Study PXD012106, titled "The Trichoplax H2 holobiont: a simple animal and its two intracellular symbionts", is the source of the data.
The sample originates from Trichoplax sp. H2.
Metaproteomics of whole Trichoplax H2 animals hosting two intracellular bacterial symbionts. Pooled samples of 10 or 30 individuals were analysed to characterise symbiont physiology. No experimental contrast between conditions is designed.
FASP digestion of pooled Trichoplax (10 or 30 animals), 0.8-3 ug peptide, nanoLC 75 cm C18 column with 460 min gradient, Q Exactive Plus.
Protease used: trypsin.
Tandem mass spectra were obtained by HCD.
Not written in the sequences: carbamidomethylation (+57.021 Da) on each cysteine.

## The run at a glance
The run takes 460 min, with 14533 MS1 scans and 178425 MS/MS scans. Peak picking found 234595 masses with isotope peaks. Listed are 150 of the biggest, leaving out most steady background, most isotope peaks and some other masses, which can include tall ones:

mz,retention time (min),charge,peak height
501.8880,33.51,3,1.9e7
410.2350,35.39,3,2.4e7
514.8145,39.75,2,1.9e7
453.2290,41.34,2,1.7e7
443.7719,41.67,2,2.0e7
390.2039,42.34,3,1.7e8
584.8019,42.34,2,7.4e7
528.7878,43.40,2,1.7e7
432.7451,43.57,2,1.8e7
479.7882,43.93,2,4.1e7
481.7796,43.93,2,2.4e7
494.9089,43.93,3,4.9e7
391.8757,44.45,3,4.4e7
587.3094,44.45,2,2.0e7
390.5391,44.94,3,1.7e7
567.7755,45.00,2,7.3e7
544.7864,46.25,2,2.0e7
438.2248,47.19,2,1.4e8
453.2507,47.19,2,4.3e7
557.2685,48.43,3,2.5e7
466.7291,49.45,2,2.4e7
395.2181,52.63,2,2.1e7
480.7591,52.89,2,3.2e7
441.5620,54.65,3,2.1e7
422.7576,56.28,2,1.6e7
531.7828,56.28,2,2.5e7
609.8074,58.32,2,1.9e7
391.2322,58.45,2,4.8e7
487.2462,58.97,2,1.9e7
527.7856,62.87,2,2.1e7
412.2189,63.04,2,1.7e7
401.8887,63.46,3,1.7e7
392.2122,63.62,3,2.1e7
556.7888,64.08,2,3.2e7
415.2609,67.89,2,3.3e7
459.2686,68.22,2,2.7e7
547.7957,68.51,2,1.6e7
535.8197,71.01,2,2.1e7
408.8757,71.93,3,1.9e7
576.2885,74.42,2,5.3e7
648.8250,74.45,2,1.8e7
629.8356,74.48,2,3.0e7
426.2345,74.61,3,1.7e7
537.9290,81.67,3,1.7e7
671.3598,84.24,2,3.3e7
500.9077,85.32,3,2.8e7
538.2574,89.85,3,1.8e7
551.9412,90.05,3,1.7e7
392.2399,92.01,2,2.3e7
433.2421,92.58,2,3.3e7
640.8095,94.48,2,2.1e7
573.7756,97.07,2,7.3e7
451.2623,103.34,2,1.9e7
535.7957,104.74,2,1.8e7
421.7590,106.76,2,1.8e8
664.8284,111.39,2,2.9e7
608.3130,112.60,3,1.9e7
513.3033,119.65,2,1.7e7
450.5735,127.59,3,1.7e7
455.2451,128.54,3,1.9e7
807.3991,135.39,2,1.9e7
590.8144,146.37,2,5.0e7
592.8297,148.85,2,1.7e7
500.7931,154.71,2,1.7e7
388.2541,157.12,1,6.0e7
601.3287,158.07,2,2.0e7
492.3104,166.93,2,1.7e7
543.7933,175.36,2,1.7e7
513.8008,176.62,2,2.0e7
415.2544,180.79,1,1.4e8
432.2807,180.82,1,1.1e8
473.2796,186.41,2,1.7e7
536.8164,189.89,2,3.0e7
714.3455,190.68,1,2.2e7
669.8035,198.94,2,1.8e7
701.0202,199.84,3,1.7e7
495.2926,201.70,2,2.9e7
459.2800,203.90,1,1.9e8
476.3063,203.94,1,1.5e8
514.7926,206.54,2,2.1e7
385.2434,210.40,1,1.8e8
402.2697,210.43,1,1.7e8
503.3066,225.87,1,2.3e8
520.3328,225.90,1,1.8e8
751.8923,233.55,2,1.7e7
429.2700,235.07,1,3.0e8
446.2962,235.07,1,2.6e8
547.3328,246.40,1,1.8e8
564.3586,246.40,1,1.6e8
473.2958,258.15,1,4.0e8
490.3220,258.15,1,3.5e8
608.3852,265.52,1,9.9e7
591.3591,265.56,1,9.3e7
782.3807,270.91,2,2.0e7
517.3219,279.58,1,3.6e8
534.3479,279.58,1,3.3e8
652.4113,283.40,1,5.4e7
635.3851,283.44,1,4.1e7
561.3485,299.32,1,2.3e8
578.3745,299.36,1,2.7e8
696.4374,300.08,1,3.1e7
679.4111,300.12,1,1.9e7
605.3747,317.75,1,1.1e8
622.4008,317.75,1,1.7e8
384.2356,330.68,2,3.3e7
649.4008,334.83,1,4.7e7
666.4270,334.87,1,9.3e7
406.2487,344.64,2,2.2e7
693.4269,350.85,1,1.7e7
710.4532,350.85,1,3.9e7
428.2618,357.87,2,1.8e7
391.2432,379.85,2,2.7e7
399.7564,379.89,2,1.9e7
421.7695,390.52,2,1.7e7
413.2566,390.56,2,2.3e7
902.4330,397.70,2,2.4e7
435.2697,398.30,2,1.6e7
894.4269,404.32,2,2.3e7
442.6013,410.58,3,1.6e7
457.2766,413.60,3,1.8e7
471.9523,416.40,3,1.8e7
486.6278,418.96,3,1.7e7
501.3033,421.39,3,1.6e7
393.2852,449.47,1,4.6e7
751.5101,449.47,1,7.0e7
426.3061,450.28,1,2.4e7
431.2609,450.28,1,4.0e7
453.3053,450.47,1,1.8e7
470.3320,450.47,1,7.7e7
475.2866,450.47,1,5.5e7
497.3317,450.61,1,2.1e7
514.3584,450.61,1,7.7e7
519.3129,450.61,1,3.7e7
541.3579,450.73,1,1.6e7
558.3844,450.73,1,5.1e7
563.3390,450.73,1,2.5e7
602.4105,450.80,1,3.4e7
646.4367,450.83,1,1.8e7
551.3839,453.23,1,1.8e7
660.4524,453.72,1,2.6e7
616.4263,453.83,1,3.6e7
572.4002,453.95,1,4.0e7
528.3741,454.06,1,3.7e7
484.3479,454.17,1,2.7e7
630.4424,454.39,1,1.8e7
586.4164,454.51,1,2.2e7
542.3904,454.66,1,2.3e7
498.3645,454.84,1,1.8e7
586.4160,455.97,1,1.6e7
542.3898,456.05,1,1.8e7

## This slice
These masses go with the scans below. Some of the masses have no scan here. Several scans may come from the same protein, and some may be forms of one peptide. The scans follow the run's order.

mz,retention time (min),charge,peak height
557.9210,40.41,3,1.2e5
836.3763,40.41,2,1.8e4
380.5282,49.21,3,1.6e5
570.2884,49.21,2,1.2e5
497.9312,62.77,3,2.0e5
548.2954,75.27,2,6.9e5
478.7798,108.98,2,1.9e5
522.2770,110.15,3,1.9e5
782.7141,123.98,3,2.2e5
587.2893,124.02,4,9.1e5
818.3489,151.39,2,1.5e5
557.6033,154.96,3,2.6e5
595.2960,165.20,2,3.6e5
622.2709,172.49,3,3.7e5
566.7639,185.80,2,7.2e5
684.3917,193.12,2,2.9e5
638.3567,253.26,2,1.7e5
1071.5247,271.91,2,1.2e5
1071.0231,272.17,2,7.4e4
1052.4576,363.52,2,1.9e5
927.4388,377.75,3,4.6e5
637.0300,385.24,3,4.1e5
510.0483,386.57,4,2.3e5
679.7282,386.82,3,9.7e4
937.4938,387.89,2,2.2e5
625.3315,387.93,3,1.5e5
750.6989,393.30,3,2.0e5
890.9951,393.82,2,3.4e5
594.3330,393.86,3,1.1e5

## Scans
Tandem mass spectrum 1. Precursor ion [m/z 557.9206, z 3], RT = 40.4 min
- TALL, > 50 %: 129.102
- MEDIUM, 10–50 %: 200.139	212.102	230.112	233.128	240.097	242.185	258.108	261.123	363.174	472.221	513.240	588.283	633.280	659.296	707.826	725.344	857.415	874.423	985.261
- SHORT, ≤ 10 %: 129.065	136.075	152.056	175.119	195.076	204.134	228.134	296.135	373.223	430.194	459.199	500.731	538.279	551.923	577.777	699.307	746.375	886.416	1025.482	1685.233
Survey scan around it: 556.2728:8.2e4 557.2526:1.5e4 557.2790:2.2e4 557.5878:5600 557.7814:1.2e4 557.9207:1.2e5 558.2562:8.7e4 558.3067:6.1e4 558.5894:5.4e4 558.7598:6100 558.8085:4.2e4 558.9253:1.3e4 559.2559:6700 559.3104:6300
Matched peaks:
ion	m/z
y12++	707.826
y6+	725.344
y12+++	472.221
y11++	659.296
y5+	588.283
a2+	230.112
b2-H2O+	240.097
y6++	363.174
y9++	513.240
b2+	258.108
y1+	175.119
y12-NH3++	699.307
immonium Y	136.075
int. ESNV	430.194
prec-H2O+++	551.923
y9+	1025.482
Sequence: QEPYESNVHGNQNR [confident]

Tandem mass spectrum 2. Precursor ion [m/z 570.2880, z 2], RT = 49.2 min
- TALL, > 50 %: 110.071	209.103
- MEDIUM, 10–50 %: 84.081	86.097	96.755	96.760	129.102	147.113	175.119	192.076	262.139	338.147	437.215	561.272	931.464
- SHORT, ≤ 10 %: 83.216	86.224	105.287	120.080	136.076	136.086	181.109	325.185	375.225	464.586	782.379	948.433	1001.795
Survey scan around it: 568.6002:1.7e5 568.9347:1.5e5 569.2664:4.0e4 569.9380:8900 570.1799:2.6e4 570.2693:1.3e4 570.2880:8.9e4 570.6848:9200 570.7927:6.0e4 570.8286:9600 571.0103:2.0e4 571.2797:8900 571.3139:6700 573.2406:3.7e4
Matched peaks:
ion	m/z
b2+	209.103
immonium H	110.071
immonium L/I	86.097
immonium K-NH3	84.081
y2+	262.139
y1-H2O+	129.102
y1+	147.113
b3+	338.147
y9+	931.464
prec-H2O++	561.272
b4+	437.215
a2+	181.109
y3+	375.225
Sequence: AHEVAADAIDK [confident]

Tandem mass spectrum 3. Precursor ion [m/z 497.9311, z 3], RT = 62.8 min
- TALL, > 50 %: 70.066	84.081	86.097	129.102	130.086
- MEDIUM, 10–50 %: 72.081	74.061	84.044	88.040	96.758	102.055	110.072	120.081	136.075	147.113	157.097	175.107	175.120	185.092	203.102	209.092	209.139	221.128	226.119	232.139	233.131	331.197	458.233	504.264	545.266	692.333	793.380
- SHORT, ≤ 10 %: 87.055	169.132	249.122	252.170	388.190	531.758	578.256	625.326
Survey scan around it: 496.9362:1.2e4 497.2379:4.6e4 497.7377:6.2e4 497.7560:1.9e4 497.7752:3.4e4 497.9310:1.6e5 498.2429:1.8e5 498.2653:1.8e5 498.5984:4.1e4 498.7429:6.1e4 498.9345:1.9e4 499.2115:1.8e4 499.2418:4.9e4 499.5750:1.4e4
Matched peaks:
ion	m/z
y1-H2O+	129.102
immonium K-NH3	84.081
immonium P	70.066
y1-NH3+	130.086
immonium L/I	86.097
immonium V	72.081
y3+	331.197
immonium H	110.072
y1++	74.061
y9++	504.264
y1+	147.113
y3-H2O++	157.097
b2-NH3+	226.119
int. PS	185.092
immonium E-H2O	84.044
immonium E	102.055
immonium D	88.040
int. PHEVD	578.256
a1+	87.055
b9++	531.758
y11++	625.326
Sequence: NKLEPHEVDVPSK [fairly confident]
Further peaks fit a co-eluting peptide: TTTFSPEGR [z=2] - y1+ 175.120, b2+ 203.102, y2+ 232.139, y4+ 458.233, y5+ 545.266, y6+ 692.333, y7+ 793.380

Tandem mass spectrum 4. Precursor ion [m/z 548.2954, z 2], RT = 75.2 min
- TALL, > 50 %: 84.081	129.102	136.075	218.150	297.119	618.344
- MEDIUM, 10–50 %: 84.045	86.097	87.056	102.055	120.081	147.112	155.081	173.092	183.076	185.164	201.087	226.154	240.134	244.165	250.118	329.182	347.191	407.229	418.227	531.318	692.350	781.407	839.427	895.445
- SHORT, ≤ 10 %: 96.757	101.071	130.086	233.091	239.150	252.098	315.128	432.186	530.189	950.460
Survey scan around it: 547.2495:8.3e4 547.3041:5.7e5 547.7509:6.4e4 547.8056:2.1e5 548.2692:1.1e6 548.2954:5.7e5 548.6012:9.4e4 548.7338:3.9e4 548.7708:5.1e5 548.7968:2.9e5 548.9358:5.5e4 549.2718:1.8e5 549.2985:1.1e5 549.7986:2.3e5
Matched peaks:
ion	m/z
y1-H2O+	129.102
immonium K-NH3	84.081
immonium Y	136.075
y2+	244.165
y1+	147.112
y7+	839.427
immonium F	120.081
b2-NH3+	240.134
immonium E-H2O	84.045
immonium E	102.055
y3+	407.229
y2-H2O+	226.154
y1-NH3+	130.086
immonium Q	101.071
b2-H2O+	239.150
y8-NH3+	950.460
Sequence: KQFGVEYPK [confident]
Further peaks fit a co-eluting peptide: EANYSLAEAK [z=2] - b2+ 201.087, y2+ 218.150, b3+ 315.128, y3+ 347.191, y4+ 418.227, y6+ 618.344, y7+ 781.407, y8+ 895.445

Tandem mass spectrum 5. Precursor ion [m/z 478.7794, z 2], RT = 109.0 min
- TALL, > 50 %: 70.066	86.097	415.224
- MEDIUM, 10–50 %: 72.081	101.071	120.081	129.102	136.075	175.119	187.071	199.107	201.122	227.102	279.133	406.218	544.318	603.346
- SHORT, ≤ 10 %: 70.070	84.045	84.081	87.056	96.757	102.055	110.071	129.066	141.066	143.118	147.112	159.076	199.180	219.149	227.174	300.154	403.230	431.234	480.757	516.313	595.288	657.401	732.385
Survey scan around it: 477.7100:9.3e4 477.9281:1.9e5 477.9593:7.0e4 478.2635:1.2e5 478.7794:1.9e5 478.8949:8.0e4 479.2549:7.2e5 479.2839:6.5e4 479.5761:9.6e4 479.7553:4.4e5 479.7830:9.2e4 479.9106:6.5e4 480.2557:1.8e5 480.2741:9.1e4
Matched peaks:
ion	m/z
immonium L/I	86.097
y1+	175.119
immonium Q	101.071
y4+	544.318
b2+	187.071
y5+	657.401
y3+	431.234
b3+	300.154
immonium E	102.055
immonium E-H2O	84.045
a2+	159.076
Sequence: GELLLQQR [fairly confident]
Further peaks fit a co-eluting peptide: GAPESILDR [z=2] - b2+ 129.066, y3+ 403.230, y4+ 516.313, y5+ 603.346, y6+ 732.385

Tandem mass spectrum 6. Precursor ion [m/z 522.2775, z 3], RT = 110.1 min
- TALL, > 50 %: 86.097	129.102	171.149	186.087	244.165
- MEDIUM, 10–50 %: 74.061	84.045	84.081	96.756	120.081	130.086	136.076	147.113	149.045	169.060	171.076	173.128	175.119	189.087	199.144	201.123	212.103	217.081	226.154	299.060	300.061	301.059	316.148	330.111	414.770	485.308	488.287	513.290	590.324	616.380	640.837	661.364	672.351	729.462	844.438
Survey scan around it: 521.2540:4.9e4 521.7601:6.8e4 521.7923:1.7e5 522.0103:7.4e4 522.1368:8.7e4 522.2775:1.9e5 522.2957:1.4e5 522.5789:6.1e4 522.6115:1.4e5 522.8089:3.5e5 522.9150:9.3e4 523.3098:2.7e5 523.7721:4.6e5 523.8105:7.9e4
Matched peaks:
ion	m/z
immonium L/I	86.097
b2+	186.087
y13++	640.837
immonium T	74.061
y1+	175.119
y7+	661.364
y6+	590.324
b2-NH3+	169.060
Sequence: ANVPNTGHLAGALSSR [fairly confident]

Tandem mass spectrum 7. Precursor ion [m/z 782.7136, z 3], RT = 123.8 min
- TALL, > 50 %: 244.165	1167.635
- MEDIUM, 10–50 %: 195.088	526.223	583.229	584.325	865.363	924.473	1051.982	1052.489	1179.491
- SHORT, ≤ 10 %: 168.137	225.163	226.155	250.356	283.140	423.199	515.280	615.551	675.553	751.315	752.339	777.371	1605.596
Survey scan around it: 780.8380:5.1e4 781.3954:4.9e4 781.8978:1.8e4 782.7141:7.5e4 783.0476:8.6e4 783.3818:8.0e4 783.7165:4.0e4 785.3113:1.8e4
Matched peaks:
ion	m/z
y2+	244.165
y11+	1167.635
b8+	865.363
b19++ isotope	1052.489
b5+	583.229
y11++	584.325
b10+	1179.491
b2+	195.088
b19++	1051.982
b9++	526.223
b4+	423.199
b7+	751.315
int. PAN	283.140
y2-H2O+	226.155
Sequence: HGEVCPANWQPGSQTIKPDPK [fairly confident]

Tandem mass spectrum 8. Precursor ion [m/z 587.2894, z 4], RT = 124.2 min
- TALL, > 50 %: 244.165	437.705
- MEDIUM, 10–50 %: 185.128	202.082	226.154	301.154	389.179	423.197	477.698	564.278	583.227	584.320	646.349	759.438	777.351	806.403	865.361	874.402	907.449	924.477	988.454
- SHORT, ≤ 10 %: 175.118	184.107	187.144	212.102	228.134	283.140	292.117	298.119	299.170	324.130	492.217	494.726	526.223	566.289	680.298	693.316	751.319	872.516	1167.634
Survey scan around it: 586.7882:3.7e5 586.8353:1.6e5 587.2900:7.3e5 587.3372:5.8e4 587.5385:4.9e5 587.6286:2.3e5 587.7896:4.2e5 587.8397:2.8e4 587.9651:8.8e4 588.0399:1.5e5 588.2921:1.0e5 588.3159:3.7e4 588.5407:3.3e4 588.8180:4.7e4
The same neutral mass as scan 7, at another charge and at about the same time. Recurring here: scan 7's b4+, b5+, b7+, b8+, b9++, y2+, y11+ and y11++.
Matched peaks:
ion	m/z
y2+	244.165
b5+	583.227
y11++	584.320
b8+	865.361
y2-H2O+	226.154
b4+	423.197
int. PAN	283.140
b7+	751.319
y11+	1167.634
b9++	526.223
b5++	292.117
b4++	212.102
b3+	324.130
Sequence: HGEVCPANWQPGSQTIKPDPK [fairly confident]
Further peaks fit a co-eluting peptide: ALNPPDEFNR [z=2] - y1+ 175.118, b2+ 185.128, b3+ 299.170, y5+ 680.298, y6+ 777.351, y7+ 874.402

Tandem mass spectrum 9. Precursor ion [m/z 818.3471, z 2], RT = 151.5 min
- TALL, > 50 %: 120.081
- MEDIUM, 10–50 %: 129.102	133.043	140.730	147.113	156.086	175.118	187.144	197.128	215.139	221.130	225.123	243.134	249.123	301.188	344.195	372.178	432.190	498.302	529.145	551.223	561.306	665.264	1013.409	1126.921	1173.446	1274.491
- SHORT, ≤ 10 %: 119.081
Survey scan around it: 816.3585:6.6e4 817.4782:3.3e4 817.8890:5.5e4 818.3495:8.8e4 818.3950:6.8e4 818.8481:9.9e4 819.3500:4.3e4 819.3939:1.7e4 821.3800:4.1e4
Matched peaks:
ion	m/z
immonium F	120.081
b2-H2O+	197.128
b2+	215.139
b3-H2O+	344.195
a2+	187.144
y5+	665.264
y8+	1013.409
int. TF	249.123
y9+	1173.446
y10+	1274.491
int. TF-CO	221.130
y4+	551.223
immonium C(cam)	133.043
y1+	175.118
Sequence: LTFTCSNFNSCER [confident]

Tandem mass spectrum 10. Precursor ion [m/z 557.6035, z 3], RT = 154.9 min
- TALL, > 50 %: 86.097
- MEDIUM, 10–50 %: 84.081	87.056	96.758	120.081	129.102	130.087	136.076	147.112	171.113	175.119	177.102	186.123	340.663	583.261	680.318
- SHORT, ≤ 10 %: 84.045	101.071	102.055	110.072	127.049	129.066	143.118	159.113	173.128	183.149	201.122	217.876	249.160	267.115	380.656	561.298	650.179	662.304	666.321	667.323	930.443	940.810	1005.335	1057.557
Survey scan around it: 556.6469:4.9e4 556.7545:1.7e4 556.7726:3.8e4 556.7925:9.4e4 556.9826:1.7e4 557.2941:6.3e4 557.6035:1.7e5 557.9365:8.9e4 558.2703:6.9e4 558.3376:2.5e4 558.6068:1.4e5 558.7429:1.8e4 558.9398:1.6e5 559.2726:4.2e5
Matched peaks:
ion	m/z
immonium L/I	86.097
y5+	680.318
immonium F	120.081
immonium K-NH3	84.081
y5++	340.663
immonium N	87.056
y4+	583.261
b2+	186.123
y1+	175.119
int. IS-CO	173.128
y5-H2O+	662.304
int. AG-CO	101.071
int. IS	201.122
int. AG	129.066
b5+	561.298
Sequence: GKFDISTAGNPTCFR [fairly confident]

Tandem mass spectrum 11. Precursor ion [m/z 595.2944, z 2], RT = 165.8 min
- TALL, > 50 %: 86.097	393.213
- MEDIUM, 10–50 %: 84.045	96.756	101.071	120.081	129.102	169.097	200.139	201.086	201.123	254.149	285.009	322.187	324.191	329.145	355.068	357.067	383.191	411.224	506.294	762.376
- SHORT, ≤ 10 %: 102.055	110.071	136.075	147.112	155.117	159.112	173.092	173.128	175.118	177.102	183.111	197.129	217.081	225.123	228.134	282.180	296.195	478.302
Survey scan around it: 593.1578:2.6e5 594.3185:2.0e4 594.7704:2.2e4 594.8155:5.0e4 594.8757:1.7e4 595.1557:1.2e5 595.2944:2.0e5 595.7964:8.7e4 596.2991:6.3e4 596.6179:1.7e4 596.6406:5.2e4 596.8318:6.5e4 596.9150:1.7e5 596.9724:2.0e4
Matched peaks:
ion	m/z
immonium L/I	86.097
y6+	762.376
immonium Q	101.071
b3+	329.145
b2+	201.086
y2+	322.187
immonium F	120.081
immonium E-H2O	84.045
a2+	173.092
y1+	175.118
immonium E	102.055
Sequence: AEQVPLDDFR [confident]

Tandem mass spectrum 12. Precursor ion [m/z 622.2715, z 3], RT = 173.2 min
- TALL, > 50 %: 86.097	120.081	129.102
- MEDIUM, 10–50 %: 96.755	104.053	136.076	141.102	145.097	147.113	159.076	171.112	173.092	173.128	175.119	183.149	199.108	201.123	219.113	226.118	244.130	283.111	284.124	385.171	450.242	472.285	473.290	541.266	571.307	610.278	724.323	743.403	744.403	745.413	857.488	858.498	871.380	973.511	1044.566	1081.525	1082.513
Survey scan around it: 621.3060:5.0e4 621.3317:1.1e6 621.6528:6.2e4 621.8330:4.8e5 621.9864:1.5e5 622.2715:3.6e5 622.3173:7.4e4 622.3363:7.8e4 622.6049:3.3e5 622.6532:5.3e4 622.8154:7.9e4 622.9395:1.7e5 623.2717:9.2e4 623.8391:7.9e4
Matched peaks:
ion	m/z
immonium L/I	86.097
immonium F	120.081
a2+	283.111
y1+	175.119
y6+	871.380
y8+	1081.525
immonium Y	136.076
y5+	724.323
immonium M	104.053
y8++	541.266
y4+	610.278
y3+	450.242
Sequence: M[+15.9949]YDDDKPIFNCFQR [fairly confident]

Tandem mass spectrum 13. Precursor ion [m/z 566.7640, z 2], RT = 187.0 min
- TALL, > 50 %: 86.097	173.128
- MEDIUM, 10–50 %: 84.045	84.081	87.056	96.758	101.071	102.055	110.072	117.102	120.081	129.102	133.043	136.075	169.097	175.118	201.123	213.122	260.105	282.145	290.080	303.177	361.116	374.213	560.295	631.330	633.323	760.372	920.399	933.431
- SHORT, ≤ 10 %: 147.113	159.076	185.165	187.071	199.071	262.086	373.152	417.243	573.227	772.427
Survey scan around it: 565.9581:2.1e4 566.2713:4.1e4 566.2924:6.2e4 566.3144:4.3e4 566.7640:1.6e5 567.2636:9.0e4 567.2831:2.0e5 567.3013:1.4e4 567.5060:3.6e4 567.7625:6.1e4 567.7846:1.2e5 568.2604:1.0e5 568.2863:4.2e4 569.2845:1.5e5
Matched peaks:
ion	m/z
y5+	631.330
immonium C(cam)	133.043
y4+	560.295
y3+	374.213
y6+	760.372
y1+	175.118
immonium E-H2O	84.045
b2+	213.122
y7+	920.399
immonium E	102.055
int. CEA	361.116
immonium Q	101.071
y2+	303.177
b3+	373.152
b5+	573.227
Sequence: [+42.0106]-AVCEAWAQR [confident]

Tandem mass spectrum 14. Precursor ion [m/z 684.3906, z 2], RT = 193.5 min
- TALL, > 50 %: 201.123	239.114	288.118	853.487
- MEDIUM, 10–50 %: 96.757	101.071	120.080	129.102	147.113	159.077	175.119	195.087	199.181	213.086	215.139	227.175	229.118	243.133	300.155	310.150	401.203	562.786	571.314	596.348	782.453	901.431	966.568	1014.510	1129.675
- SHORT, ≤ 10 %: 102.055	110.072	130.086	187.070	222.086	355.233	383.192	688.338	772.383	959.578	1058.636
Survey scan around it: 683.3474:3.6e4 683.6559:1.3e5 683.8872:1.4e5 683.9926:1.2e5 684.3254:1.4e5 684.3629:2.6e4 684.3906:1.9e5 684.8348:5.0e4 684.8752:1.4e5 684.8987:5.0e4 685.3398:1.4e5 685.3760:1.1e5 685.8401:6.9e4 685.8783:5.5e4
Matched peaks:
ion	m/z
y9+	853.487
b3+	288.118
b4+	401.203
y8+	782.453
y6+	596.348
y10+	966.568
y1+	175.119
b2+	159.077
int. GEL	300.155
immonium E	102.055
b4-H2O+	383.192
Sequence: TGELLAVSPGVAPR via the M+1 peak [confident]

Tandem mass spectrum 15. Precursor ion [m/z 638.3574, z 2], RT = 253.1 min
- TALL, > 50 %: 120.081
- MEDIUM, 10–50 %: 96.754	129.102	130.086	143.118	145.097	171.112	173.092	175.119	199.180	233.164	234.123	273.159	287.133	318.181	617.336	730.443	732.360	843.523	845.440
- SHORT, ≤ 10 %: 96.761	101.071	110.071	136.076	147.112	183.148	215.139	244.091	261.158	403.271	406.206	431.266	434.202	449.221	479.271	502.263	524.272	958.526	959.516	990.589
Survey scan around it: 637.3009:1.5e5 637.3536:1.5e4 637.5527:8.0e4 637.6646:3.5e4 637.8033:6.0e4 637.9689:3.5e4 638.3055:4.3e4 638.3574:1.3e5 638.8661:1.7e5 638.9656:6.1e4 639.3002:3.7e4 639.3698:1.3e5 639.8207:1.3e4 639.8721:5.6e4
Matched peaks:
ion	m/z
immonium F	120.081
y8+	845.440
b3+	318.181
y7+	732.360
int. LF-CO	233.164
y6+	617.336
b2+	171.112
a2+	143.118
y1+	175.119
a4+	403.271
int. TL	215.139
int. LF	261.158
b4+	431.266
y9+	958.526
Sequence: GLFIIDGNGTLR [confident]
Further peaks fit a co-eluting peptide: TANFLGSGVLGLK [z=2] - y1+ 147.112, b2+ 173.092, b3+ 287.133, b4+ 434.202, y8+ 730.443, y9+ 843.523, y10+ 990.589

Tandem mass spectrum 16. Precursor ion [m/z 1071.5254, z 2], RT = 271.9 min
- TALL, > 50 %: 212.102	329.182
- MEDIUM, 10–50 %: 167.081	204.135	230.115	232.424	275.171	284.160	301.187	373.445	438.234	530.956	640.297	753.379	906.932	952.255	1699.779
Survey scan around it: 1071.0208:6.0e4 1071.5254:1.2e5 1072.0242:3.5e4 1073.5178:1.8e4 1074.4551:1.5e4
Matched peaks:
ion	m/z
b3-H2O+	212.102
b4+	329.182
a4+	301.187
y6+	640.297
y4+	438.234
y7+	753.379
y15+	1699.779
y16++	906.932
y2+	204.135
b3+	230.115
y3+	275.171
Sequence: GTAVIN[+0.9840]GEFQEIQLSDYAGK via the M+1 peak [fairly confident]

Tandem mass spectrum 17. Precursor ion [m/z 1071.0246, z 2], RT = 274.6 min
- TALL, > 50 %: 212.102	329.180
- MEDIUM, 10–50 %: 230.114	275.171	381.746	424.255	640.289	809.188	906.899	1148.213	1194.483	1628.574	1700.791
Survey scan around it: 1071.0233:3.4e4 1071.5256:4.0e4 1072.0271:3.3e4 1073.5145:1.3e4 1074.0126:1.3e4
Matched peaks:
ion	m/z
b3-H2O+	212.102
b4+	329.180
b5-H2O+	424.255
y6+	640.289
b3+	230.114
y3+	275.171
Sequence: GTAVIN[+0.9840]GEFQEIQLSDYAGK [tentative]

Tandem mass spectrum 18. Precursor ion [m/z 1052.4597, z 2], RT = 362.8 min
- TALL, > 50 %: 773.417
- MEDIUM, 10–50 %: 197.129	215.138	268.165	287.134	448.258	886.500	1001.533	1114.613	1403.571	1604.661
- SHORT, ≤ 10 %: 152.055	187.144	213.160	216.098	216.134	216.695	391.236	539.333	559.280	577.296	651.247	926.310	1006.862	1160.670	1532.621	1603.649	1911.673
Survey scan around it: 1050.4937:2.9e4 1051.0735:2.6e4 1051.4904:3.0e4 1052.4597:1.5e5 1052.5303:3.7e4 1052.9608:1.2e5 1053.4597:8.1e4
Matched peaks: no assignments
Sequence: no confident match

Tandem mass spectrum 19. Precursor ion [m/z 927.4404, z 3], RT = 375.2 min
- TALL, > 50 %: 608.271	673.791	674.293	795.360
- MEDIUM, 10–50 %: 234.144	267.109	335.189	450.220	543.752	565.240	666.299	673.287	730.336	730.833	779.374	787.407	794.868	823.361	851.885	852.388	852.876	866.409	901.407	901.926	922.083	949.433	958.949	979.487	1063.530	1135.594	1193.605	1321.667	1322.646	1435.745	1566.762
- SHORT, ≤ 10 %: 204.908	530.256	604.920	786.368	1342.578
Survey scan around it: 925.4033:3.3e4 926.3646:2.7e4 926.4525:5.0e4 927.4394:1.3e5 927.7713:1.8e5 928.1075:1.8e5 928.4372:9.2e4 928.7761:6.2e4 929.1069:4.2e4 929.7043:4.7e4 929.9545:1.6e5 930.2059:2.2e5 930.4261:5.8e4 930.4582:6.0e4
Matched peaks: no assignments
Sequence: unknown

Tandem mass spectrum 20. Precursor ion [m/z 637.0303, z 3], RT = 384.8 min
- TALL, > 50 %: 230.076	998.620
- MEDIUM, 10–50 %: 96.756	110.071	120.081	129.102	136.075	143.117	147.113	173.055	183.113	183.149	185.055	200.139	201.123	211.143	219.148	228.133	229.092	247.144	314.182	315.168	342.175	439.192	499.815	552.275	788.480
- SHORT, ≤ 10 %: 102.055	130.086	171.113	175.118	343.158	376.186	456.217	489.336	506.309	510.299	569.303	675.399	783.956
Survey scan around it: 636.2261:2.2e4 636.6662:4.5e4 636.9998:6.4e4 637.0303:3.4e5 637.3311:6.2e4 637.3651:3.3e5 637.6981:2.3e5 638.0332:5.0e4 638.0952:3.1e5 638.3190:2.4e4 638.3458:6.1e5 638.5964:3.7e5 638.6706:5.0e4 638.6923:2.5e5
Matched peaks:
ion	m/z
b3+	230.076
y9+	998.620
y1-H2O+	129.102
b2+	173.055
int. NL	228.133
int. GL-CO	143.117
int. NL-CO	200.139
int. GGN	229.092
y1+	147.113
int. IP-CO	183.149
y9++	499.815
y7+	788.480
int. IP	211.143
int. NLN	342.175
b6-H2O+	439.192
y1-NH3+	130.086
y15++	783.956
y6+	675.399
int. GL	171.113
y4+	489.336
b4+	343.158
Sequence: DGGLGGNLNIPLLADITKK [fairly confident]

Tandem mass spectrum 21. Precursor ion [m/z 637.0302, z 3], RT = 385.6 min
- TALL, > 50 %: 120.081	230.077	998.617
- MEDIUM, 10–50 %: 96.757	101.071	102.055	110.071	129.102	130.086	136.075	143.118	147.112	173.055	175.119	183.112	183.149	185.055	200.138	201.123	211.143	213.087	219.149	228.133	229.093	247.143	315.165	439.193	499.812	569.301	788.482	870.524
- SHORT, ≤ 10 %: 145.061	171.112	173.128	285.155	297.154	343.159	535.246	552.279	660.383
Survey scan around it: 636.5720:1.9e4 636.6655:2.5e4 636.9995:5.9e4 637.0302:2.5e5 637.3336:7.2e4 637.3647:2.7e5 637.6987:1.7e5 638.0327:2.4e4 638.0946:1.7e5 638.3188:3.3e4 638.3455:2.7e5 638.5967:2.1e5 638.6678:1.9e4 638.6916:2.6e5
Same precursor as scan 20. The peaks in common include that scan's b2+, b3+, b4+, y1+, y7+, y9+ and y9++.
Matched peaks:
ion	m/z
b3+	230.077
y9+	998.617
y1-H2O+	129.102
int. GGL	228.133
b2+	173.055
y9++	499.812
b6-H2O+	439.193
y1+	147.112
y7+	788.482
int. GGN	229.093
y1-NH3+	130.086
a4+	315.165
a2+	145.061
b4+	343.159
int. GNL	285.155
Sequence: DGGLGGNLNIPLLADITKK [fairly confident]

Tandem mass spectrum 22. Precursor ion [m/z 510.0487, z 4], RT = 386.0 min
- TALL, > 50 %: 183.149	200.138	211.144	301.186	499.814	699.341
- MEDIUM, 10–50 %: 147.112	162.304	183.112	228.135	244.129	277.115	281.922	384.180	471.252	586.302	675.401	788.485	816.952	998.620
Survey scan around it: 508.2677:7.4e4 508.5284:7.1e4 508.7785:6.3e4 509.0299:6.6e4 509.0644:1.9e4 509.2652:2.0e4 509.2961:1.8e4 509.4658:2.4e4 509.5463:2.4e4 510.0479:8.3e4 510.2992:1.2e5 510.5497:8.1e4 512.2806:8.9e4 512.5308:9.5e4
Compared with scan 20, the neutral mass is about 128.10 Da heavier. Recurring here: that scan's y1+, y6+, y7+, y9+ and y9++. Shifted by that mass: scan 20's b4+ to 471.252 (b5+ here).
Matched peaks:
ion	m/z
y9++	499.814
int. NL-CO	200.138
int. IP-CO	183.149
b8+	699.341
int. IP	211.144
y9+	998.620
y7+	788.485
int. NL	228.135
b2+	244.129
y1+	147.112
y6+	675.401
b5+	471.252
Sequence: KDGGLGGNLNIPLLADITKK [fairly confident]

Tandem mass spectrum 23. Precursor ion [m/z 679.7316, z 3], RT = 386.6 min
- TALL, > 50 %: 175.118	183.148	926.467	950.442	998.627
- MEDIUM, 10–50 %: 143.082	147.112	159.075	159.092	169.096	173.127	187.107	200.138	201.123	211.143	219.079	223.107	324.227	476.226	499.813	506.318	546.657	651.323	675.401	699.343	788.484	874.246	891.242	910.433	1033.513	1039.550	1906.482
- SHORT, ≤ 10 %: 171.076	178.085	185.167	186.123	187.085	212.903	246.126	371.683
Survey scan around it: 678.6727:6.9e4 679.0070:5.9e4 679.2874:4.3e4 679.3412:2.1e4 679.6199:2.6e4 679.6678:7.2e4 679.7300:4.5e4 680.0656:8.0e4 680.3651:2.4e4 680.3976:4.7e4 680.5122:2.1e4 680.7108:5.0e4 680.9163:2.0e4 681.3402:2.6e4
Same neutral mass as scan 22, at another charge. Shared peaks include that scan's b8+, y1+, y6+, y7+, y9+ and y9++.
Matched peaks:
ion	m/z
y9+	998.627
b10+	926.467
y9++	499.813
b11+	1039.550
b8+	699.343
y7+	788.484
y6+	675.401
int. IPL	324.227
y1+	147.112
b4-NH3++	171.076
Sequence: KDGGLGGNLNIPLLADITKK [fairly confident]

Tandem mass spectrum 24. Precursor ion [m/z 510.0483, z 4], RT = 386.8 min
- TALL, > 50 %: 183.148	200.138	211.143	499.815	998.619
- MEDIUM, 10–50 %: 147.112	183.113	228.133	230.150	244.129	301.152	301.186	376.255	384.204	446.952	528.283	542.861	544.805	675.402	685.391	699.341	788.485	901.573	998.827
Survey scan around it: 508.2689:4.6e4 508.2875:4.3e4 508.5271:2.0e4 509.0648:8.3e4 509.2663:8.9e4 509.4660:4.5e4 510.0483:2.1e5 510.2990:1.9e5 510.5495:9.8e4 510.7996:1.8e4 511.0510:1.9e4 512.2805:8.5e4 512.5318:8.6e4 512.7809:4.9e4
Same precursor as scan 22. The peaks in common include that scan's b2+, b8+, y1+, y6+, y7+, y9+ and y9++.
Matched peaks:
ion	m/z
y9++	499.815
y9+	998.619
int. IP-CO	183.148
int. NL-CO	200.138
int. IP	211.143
b8+	699.341
int. NL	228.133
y7+	788.485
y8+	901.573
y6+	675.402
b3+	301.152
y3+	376.255
y1+	147.112
b2+	244.129
int. TK	230.150
b6+	528.283
y12+++	446.952
Sequence: KDGGLGGNLNIPLLADITKK [confident]

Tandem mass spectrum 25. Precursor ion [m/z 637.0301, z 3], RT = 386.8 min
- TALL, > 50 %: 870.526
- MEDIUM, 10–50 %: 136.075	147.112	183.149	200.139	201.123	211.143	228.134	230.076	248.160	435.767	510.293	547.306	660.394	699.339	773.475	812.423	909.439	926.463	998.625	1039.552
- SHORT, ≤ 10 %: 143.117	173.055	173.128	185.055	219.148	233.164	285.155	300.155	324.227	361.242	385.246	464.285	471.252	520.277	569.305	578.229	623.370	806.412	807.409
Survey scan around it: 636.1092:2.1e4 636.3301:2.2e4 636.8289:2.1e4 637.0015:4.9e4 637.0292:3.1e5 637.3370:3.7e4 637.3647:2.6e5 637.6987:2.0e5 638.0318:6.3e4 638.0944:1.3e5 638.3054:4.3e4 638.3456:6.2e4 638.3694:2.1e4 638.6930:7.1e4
Relative to scan 24, the neutral mass is about 128.10 Da lighter. Shared peaks include scan 24's b8+ and y1+. Shifted by that mass: that scan's y3+ to 248.160 (y2+ here), y6+ to 547.306 (y5+ here), y7+ to 660.394 (y6+ here), y8+ to 773.475 (y7+ here), y9+ to 870.526 (y8+ here).
Matched peaks:
ion	m/z
y8+	870.526
b10+	926.463
y8++	435.767
int. IP-CO	183.149
y6+	660.394
int. PLLAD	510.293
int. DGG	230.076
int. IP	211.143
b8+	699.339
y7+	773.475
int. NL	228.134
b11+	1039.552
int. NL-CO	200.139
y1+	147.112
b9+	812.423
b10-NH3+	909.439
y5+	547.306
y2+	248.160
int. DG	173.055
int. LAD	300.155
int. PLLADI	623.370
y3+	361.242
int. GNL	285.155
b5+	471.252
b11++	520.277
int. IPL	324.227
Sequence: KDGGLGGNLNIPLLADITK [confident]

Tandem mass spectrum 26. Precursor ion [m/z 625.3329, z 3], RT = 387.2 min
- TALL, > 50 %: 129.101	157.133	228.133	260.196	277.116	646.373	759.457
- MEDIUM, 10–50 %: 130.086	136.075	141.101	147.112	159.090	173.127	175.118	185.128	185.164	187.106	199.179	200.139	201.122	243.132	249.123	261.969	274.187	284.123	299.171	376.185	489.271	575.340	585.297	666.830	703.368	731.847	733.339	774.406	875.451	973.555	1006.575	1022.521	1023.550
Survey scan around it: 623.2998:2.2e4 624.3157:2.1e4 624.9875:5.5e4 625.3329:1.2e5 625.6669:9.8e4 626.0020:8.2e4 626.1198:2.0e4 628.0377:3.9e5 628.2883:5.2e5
Matched peaks:
ion	m/z
y6+	646.373
y7+	759.457
b2+	277.116
y2+	260.196
y1-H2O+	129.101
int. PAD	284.123
y5+	575.340
b6+	733.339
a2+	249.123
y1+	147.112
y1-NH3+	130.086
b3+	376.185
y9+	973.555
b4+	489.271
Sequence: FEVLDEPADVIASIDLK [confident]

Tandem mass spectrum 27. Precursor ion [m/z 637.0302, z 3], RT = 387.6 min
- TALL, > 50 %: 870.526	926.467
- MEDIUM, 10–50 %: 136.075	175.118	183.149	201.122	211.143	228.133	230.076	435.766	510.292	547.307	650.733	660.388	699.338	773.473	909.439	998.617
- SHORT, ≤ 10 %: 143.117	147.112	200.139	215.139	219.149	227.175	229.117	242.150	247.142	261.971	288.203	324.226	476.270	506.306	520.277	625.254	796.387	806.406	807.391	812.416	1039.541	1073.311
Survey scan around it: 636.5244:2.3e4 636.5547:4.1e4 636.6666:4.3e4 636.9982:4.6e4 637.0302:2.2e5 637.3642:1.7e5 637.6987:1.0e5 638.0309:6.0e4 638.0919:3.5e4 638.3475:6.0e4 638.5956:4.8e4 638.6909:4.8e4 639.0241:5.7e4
The same precursor as scan 25. The peaks in common include that scan's b11+, b11++, y1+, y5+, y6+, y7+, y8+ and y8++.
Matched peaks:
ion	m/z
y8+	870.526
b10+	926.467
y8++	435.766
int. IP-CO	183.149
int. PLLAD	510.292
y6+	660.388
int. DI-CO	201.122
b8+	699.338
y7+	773.473
int. IP	211.143
int. DGG	230.076
b10-NH3+	909.439
y5+	547.307
int. NL	228.133
int. NL-CO	200.139
b11+	1039.541
y1+	147.112
b11++	520.277
int. DI	229.117
int. LL	227.175
int. IT	215.139
y4+	476.270
b9+	812.416
int. IPL	324.226
Sequence: KDGGLGGNLNIPLLADITK [confident]

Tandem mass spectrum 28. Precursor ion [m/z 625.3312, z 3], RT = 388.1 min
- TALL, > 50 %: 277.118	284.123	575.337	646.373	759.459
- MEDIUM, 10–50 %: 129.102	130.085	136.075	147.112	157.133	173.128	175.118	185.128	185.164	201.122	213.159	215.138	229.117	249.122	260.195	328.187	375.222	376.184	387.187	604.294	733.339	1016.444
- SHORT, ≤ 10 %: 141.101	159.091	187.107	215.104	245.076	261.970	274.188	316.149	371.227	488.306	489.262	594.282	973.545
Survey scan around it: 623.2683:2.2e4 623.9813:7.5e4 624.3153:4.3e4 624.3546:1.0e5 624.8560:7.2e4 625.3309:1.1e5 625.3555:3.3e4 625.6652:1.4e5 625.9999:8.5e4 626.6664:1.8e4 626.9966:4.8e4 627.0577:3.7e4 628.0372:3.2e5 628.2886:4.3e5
Same precursor as scan 26. The peaks in common include scan 26's b3+, b6+, y1+, y2+, y5+, y6+, y7+ and y9+.
Matched peaks:
ion	m/z
y6+	646.373
y7+	759.459
int. PAD	284.123
b2+	277.118
y5+	575.337
y1-H2O+	129.102
int. SI	201.122
b3+	376.184
y2+	260.195
a2+	249.122
int. IA-CO	157.133
int. SI-CO	173.128
b6+	733.339
y1+	147.112
y3+	375.222
int. VL-CO	185.164
y1-NH3+	130.085
int. ASID	387.187
int. IA	185.128
int. VLD	328.187
b5+	604.294
b9+	1016.444
int. EV	229.117
int. VL	213.159
y9+	973.545
int. DE	245.076
y7-H2O++	371.227
y4+	488.306
int. SID	316.149
Sequence: FEVLDEPADVIASIDLK [confident]

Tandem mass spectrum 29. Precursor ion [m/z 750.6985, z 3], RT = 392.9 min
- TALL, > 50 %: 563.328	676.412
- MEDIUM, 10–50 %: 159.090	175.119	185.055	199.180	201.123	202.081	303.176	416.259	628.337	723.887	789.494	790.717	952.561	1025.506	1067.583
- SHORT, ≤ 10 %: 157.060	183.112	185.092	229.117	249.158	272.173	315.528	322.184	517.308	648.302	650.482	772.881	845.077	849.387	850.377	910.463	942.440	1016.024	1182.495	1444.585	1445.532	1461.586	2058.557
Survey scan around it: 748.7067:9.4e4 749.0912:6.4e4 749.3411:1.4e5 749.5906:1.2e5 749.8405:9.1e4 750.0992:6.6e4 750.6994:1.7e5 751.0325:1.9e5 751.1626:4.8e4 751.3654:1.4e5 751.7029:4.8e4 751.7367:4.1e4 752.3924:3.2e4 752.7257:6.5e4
Matched peaks:
ion	m/z
y5+	676.412
y4+	563.328
b2+	202.081
y1+	175.119
int. ID-CO	201.123
y6+	789.494
y3+	416.259
y7+	952.561
y11++	723.887
immonium W	159.090
y8+	1067.583
b2-NH3+	185.055
y2+	303.176
b12+	1461.586
int. ID	229.117
Sequence: SNETWGEHEIDYILFIQR [confident]

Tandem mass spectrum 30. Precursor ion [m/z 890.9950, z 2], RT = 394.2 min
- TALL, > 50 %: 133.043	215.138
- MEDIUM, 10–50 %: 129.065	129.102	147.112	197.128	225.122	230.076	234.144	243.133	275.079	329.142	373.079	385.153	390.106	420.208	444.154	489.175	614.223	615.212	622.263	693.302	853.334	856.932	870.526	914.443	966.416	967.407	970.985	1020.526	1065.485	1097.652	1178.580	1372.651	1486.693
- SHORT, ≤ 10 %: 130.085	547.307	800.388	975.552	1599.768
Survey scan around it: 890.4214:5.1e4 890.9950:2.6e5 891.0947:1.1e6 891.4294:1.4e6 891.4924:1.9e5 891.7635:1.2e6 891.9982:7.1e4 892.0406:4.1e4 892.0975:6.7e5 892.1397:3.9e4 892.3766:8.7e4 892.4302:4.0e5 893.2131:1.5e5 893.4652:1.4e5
Relative to scan 25, this peptide measures about 128.09 Da lighter. The peaks in common include that scan's y1+, y5+ and y8+.
Matched peaks:
ion	m/z
y8+	870.526
b3+	230.076
y1-H2O+	129.102
y1+	147.112
y10+	1097.652
y5+	547.307
y1-NH3+	130.085
Sequence: DGGLGGNLNIPLLADITK [fairly confident]
Further peaks fit a co-eluting peptide: EICNDVLDLLNGHLVLCASDGESK [z=3] - y2+ 234.144, b2+ 243.133, y4+ 420.208, y6+ 622.263, y7+ 693.302, y8+ 853.334, y9+ 966.416, y10+ 1065.485, y13+ 1372.651, y14+ 1486.693, y15+ 1599.768

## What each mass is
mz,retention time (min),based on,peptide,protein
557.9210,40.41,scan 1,QEPYESNVHGNQNR,Protein transport protein sec16 (B3RP94)
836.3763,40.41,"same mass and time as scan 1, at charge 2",QEPYESNVHGNQNR,Protein transport protein sec16 (B3RP94)
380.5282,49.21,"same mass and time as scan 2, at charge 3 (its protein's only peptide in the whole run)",AHEVAADAIDK,Exocyst complex component Sec8 (B3S977) (rests on one peptide)
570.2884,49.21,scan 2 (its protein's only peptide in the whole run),AHEVAADAIDK,Exocyst complex component Sec8 (B3S977) (rests on one peptide)
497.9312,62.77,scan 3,NKLEPHEVDVPSK,Uncharacterized protein (B3S9Z0)
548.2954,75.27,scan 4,KQFGVEYPK,"Glutathione S-transferase 3, mitochondrial (B3RX47)"
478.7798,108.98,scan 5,GELLLQQR,isopentenyl-diphosphate Delta-isomerase (B3RQV5)
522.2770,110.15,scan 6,ANVPNTGHLAGALSSR,Uncharacterized protein (B3S9Z0)
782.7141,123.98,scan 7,HGEVCPANWQPGSQTIKPDPK,thioredoxin-dependent peroxiredoxin (B3RUE8)
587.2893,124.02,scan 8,HGEVCPANWQPGSQTIKPDPK,thioredoxin-dependent peroxiredoxin (B3RUE8)
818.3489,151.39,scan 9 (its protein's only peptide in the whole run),LTFTCSNFNSCER,Choline/carnitine acyltransferase domain-containing protein (B3S3X0) (rests on one peptide)
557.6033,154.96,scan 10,GKFDISTAGNPTCFR,Chitin-binding type-4 domain-containing protein (B3S1A9)
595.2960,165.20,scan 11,AEQVPLDDFR,isopentenyl-diphosphate Delta-isomerase (B3RQV5)
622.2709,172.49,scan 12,M[+15.9949]YDDDKPIFNCFQR,"Glutathione S-transferase 3, mitochondrial (B3RX47)"
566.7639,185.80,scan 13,[+42.0106]-AVCEAWAQR,Expressed protein (B3S3A2)
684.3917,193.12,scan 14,TGELLAVSPGVAPR via the M+1 peak,Chitin-binding type-4 domain-containing protein (B3S1A9)
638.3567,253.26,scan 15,GLFIIDGNGTLR,thioredoxin-dependent peroxiredoxin (B3RUE8)
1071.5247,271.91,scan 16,GTAVIN[+0.9840]GEFQEIQLSDYAGK via the M+1 peak,thioredoxin-dependent peroxiredoxin (B3RUE8)
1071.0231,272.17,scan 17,GTAVIN[+0.9840]GEFQEIQLSDYAGK (uncertain),"thioredoxin-dependent peroxiredoxin (B3RUE8), if the peptide is right"
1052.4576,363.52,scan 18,unknown,-
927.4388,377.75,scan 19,unknown,-
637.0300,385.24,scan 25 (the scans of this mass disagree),KDGGLGGNLNIPLLADITK,thioredoxin-dependent peroxiredoxin (B3RUE8)
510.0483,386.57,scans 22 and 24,KDGGLGGNLNIPLLADITKK,thioredoxin-dependent peroxiredoxin (B3RUE8)
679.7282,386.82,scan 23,KDGGLGGNLNIPLLADITKK,thioredoxin-dependent peroxiredoxin (B3RUE8)
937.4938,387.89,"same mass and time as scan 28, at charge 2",FEVLDEPADVIASIDLK,Chitin-binding type-4 domain-containing protein (B3S1A9)
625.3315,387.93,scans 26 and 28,FEVLDEPADVIASIDLK,Chitin-binding type-4 domain-containing protein (B3S1A9)
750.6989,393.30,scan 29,SNETWGEHEIDYILFIQR,isopentenyl-diphosphate Delta-isomerase (B3RQV5)
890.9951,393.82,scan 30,DGGLGGNLNIPLLADITK,thioredoxin-dependent peroxiredoxin (B3RUE8)
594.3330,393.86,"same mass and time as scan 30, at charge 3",DGGLGGNLNIPLLADITK,thioredoxin-dependent peroxiredoxin (B3RUE8)

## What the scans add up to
- Scans 3 and 6: 2 peptides of Uncharacterized protein (TRIADDRAFT_61075, B3S9Z0, Trichoplax adhaerens). These scans cover residues 61-76 and 449-461 of its 577 residues.
- Scans 4 and 12: 2 peptides of Glutathione S-transferase 3, mitochondrial (TRIADDRAFT_25309, B3RX47, Trichoplax adhaerens). These scans cover residues 36-58 of its 139 residues.
- Scans 5, 11 and 29: 3 peptides of isopentenyl-diphosphate Delta-isomerase (TRIADDRAFT_22592, B3RQV5, Trichoplax adhaerens). These scans cover residues 64-71, 121-130 and 141-158 of its 232 residues.
- Scans 7, 8, 15, 16, 20, 21, 22, 23, 24, 25, 27 and 30: 7 peptides of thioredoxin-dependent peroxiredoxin (TRIADDRAFT_37495, B3RUE8, Trichoplax adhaerens). These scans cover residues 65-84, 140-159, 177-188 and 217-237 of its 246 residues. Scan 17 may belong here too.
- Scans 10, 14, 26 and 28: 3 peptides of Chitin-binding type-4 domain-containing protein (TRIADDRAFT_58259, B3S1A9, Trichoplax adhaerens). These scans cover residues 33-47, 442-455 and 510-526 of its 549 residues.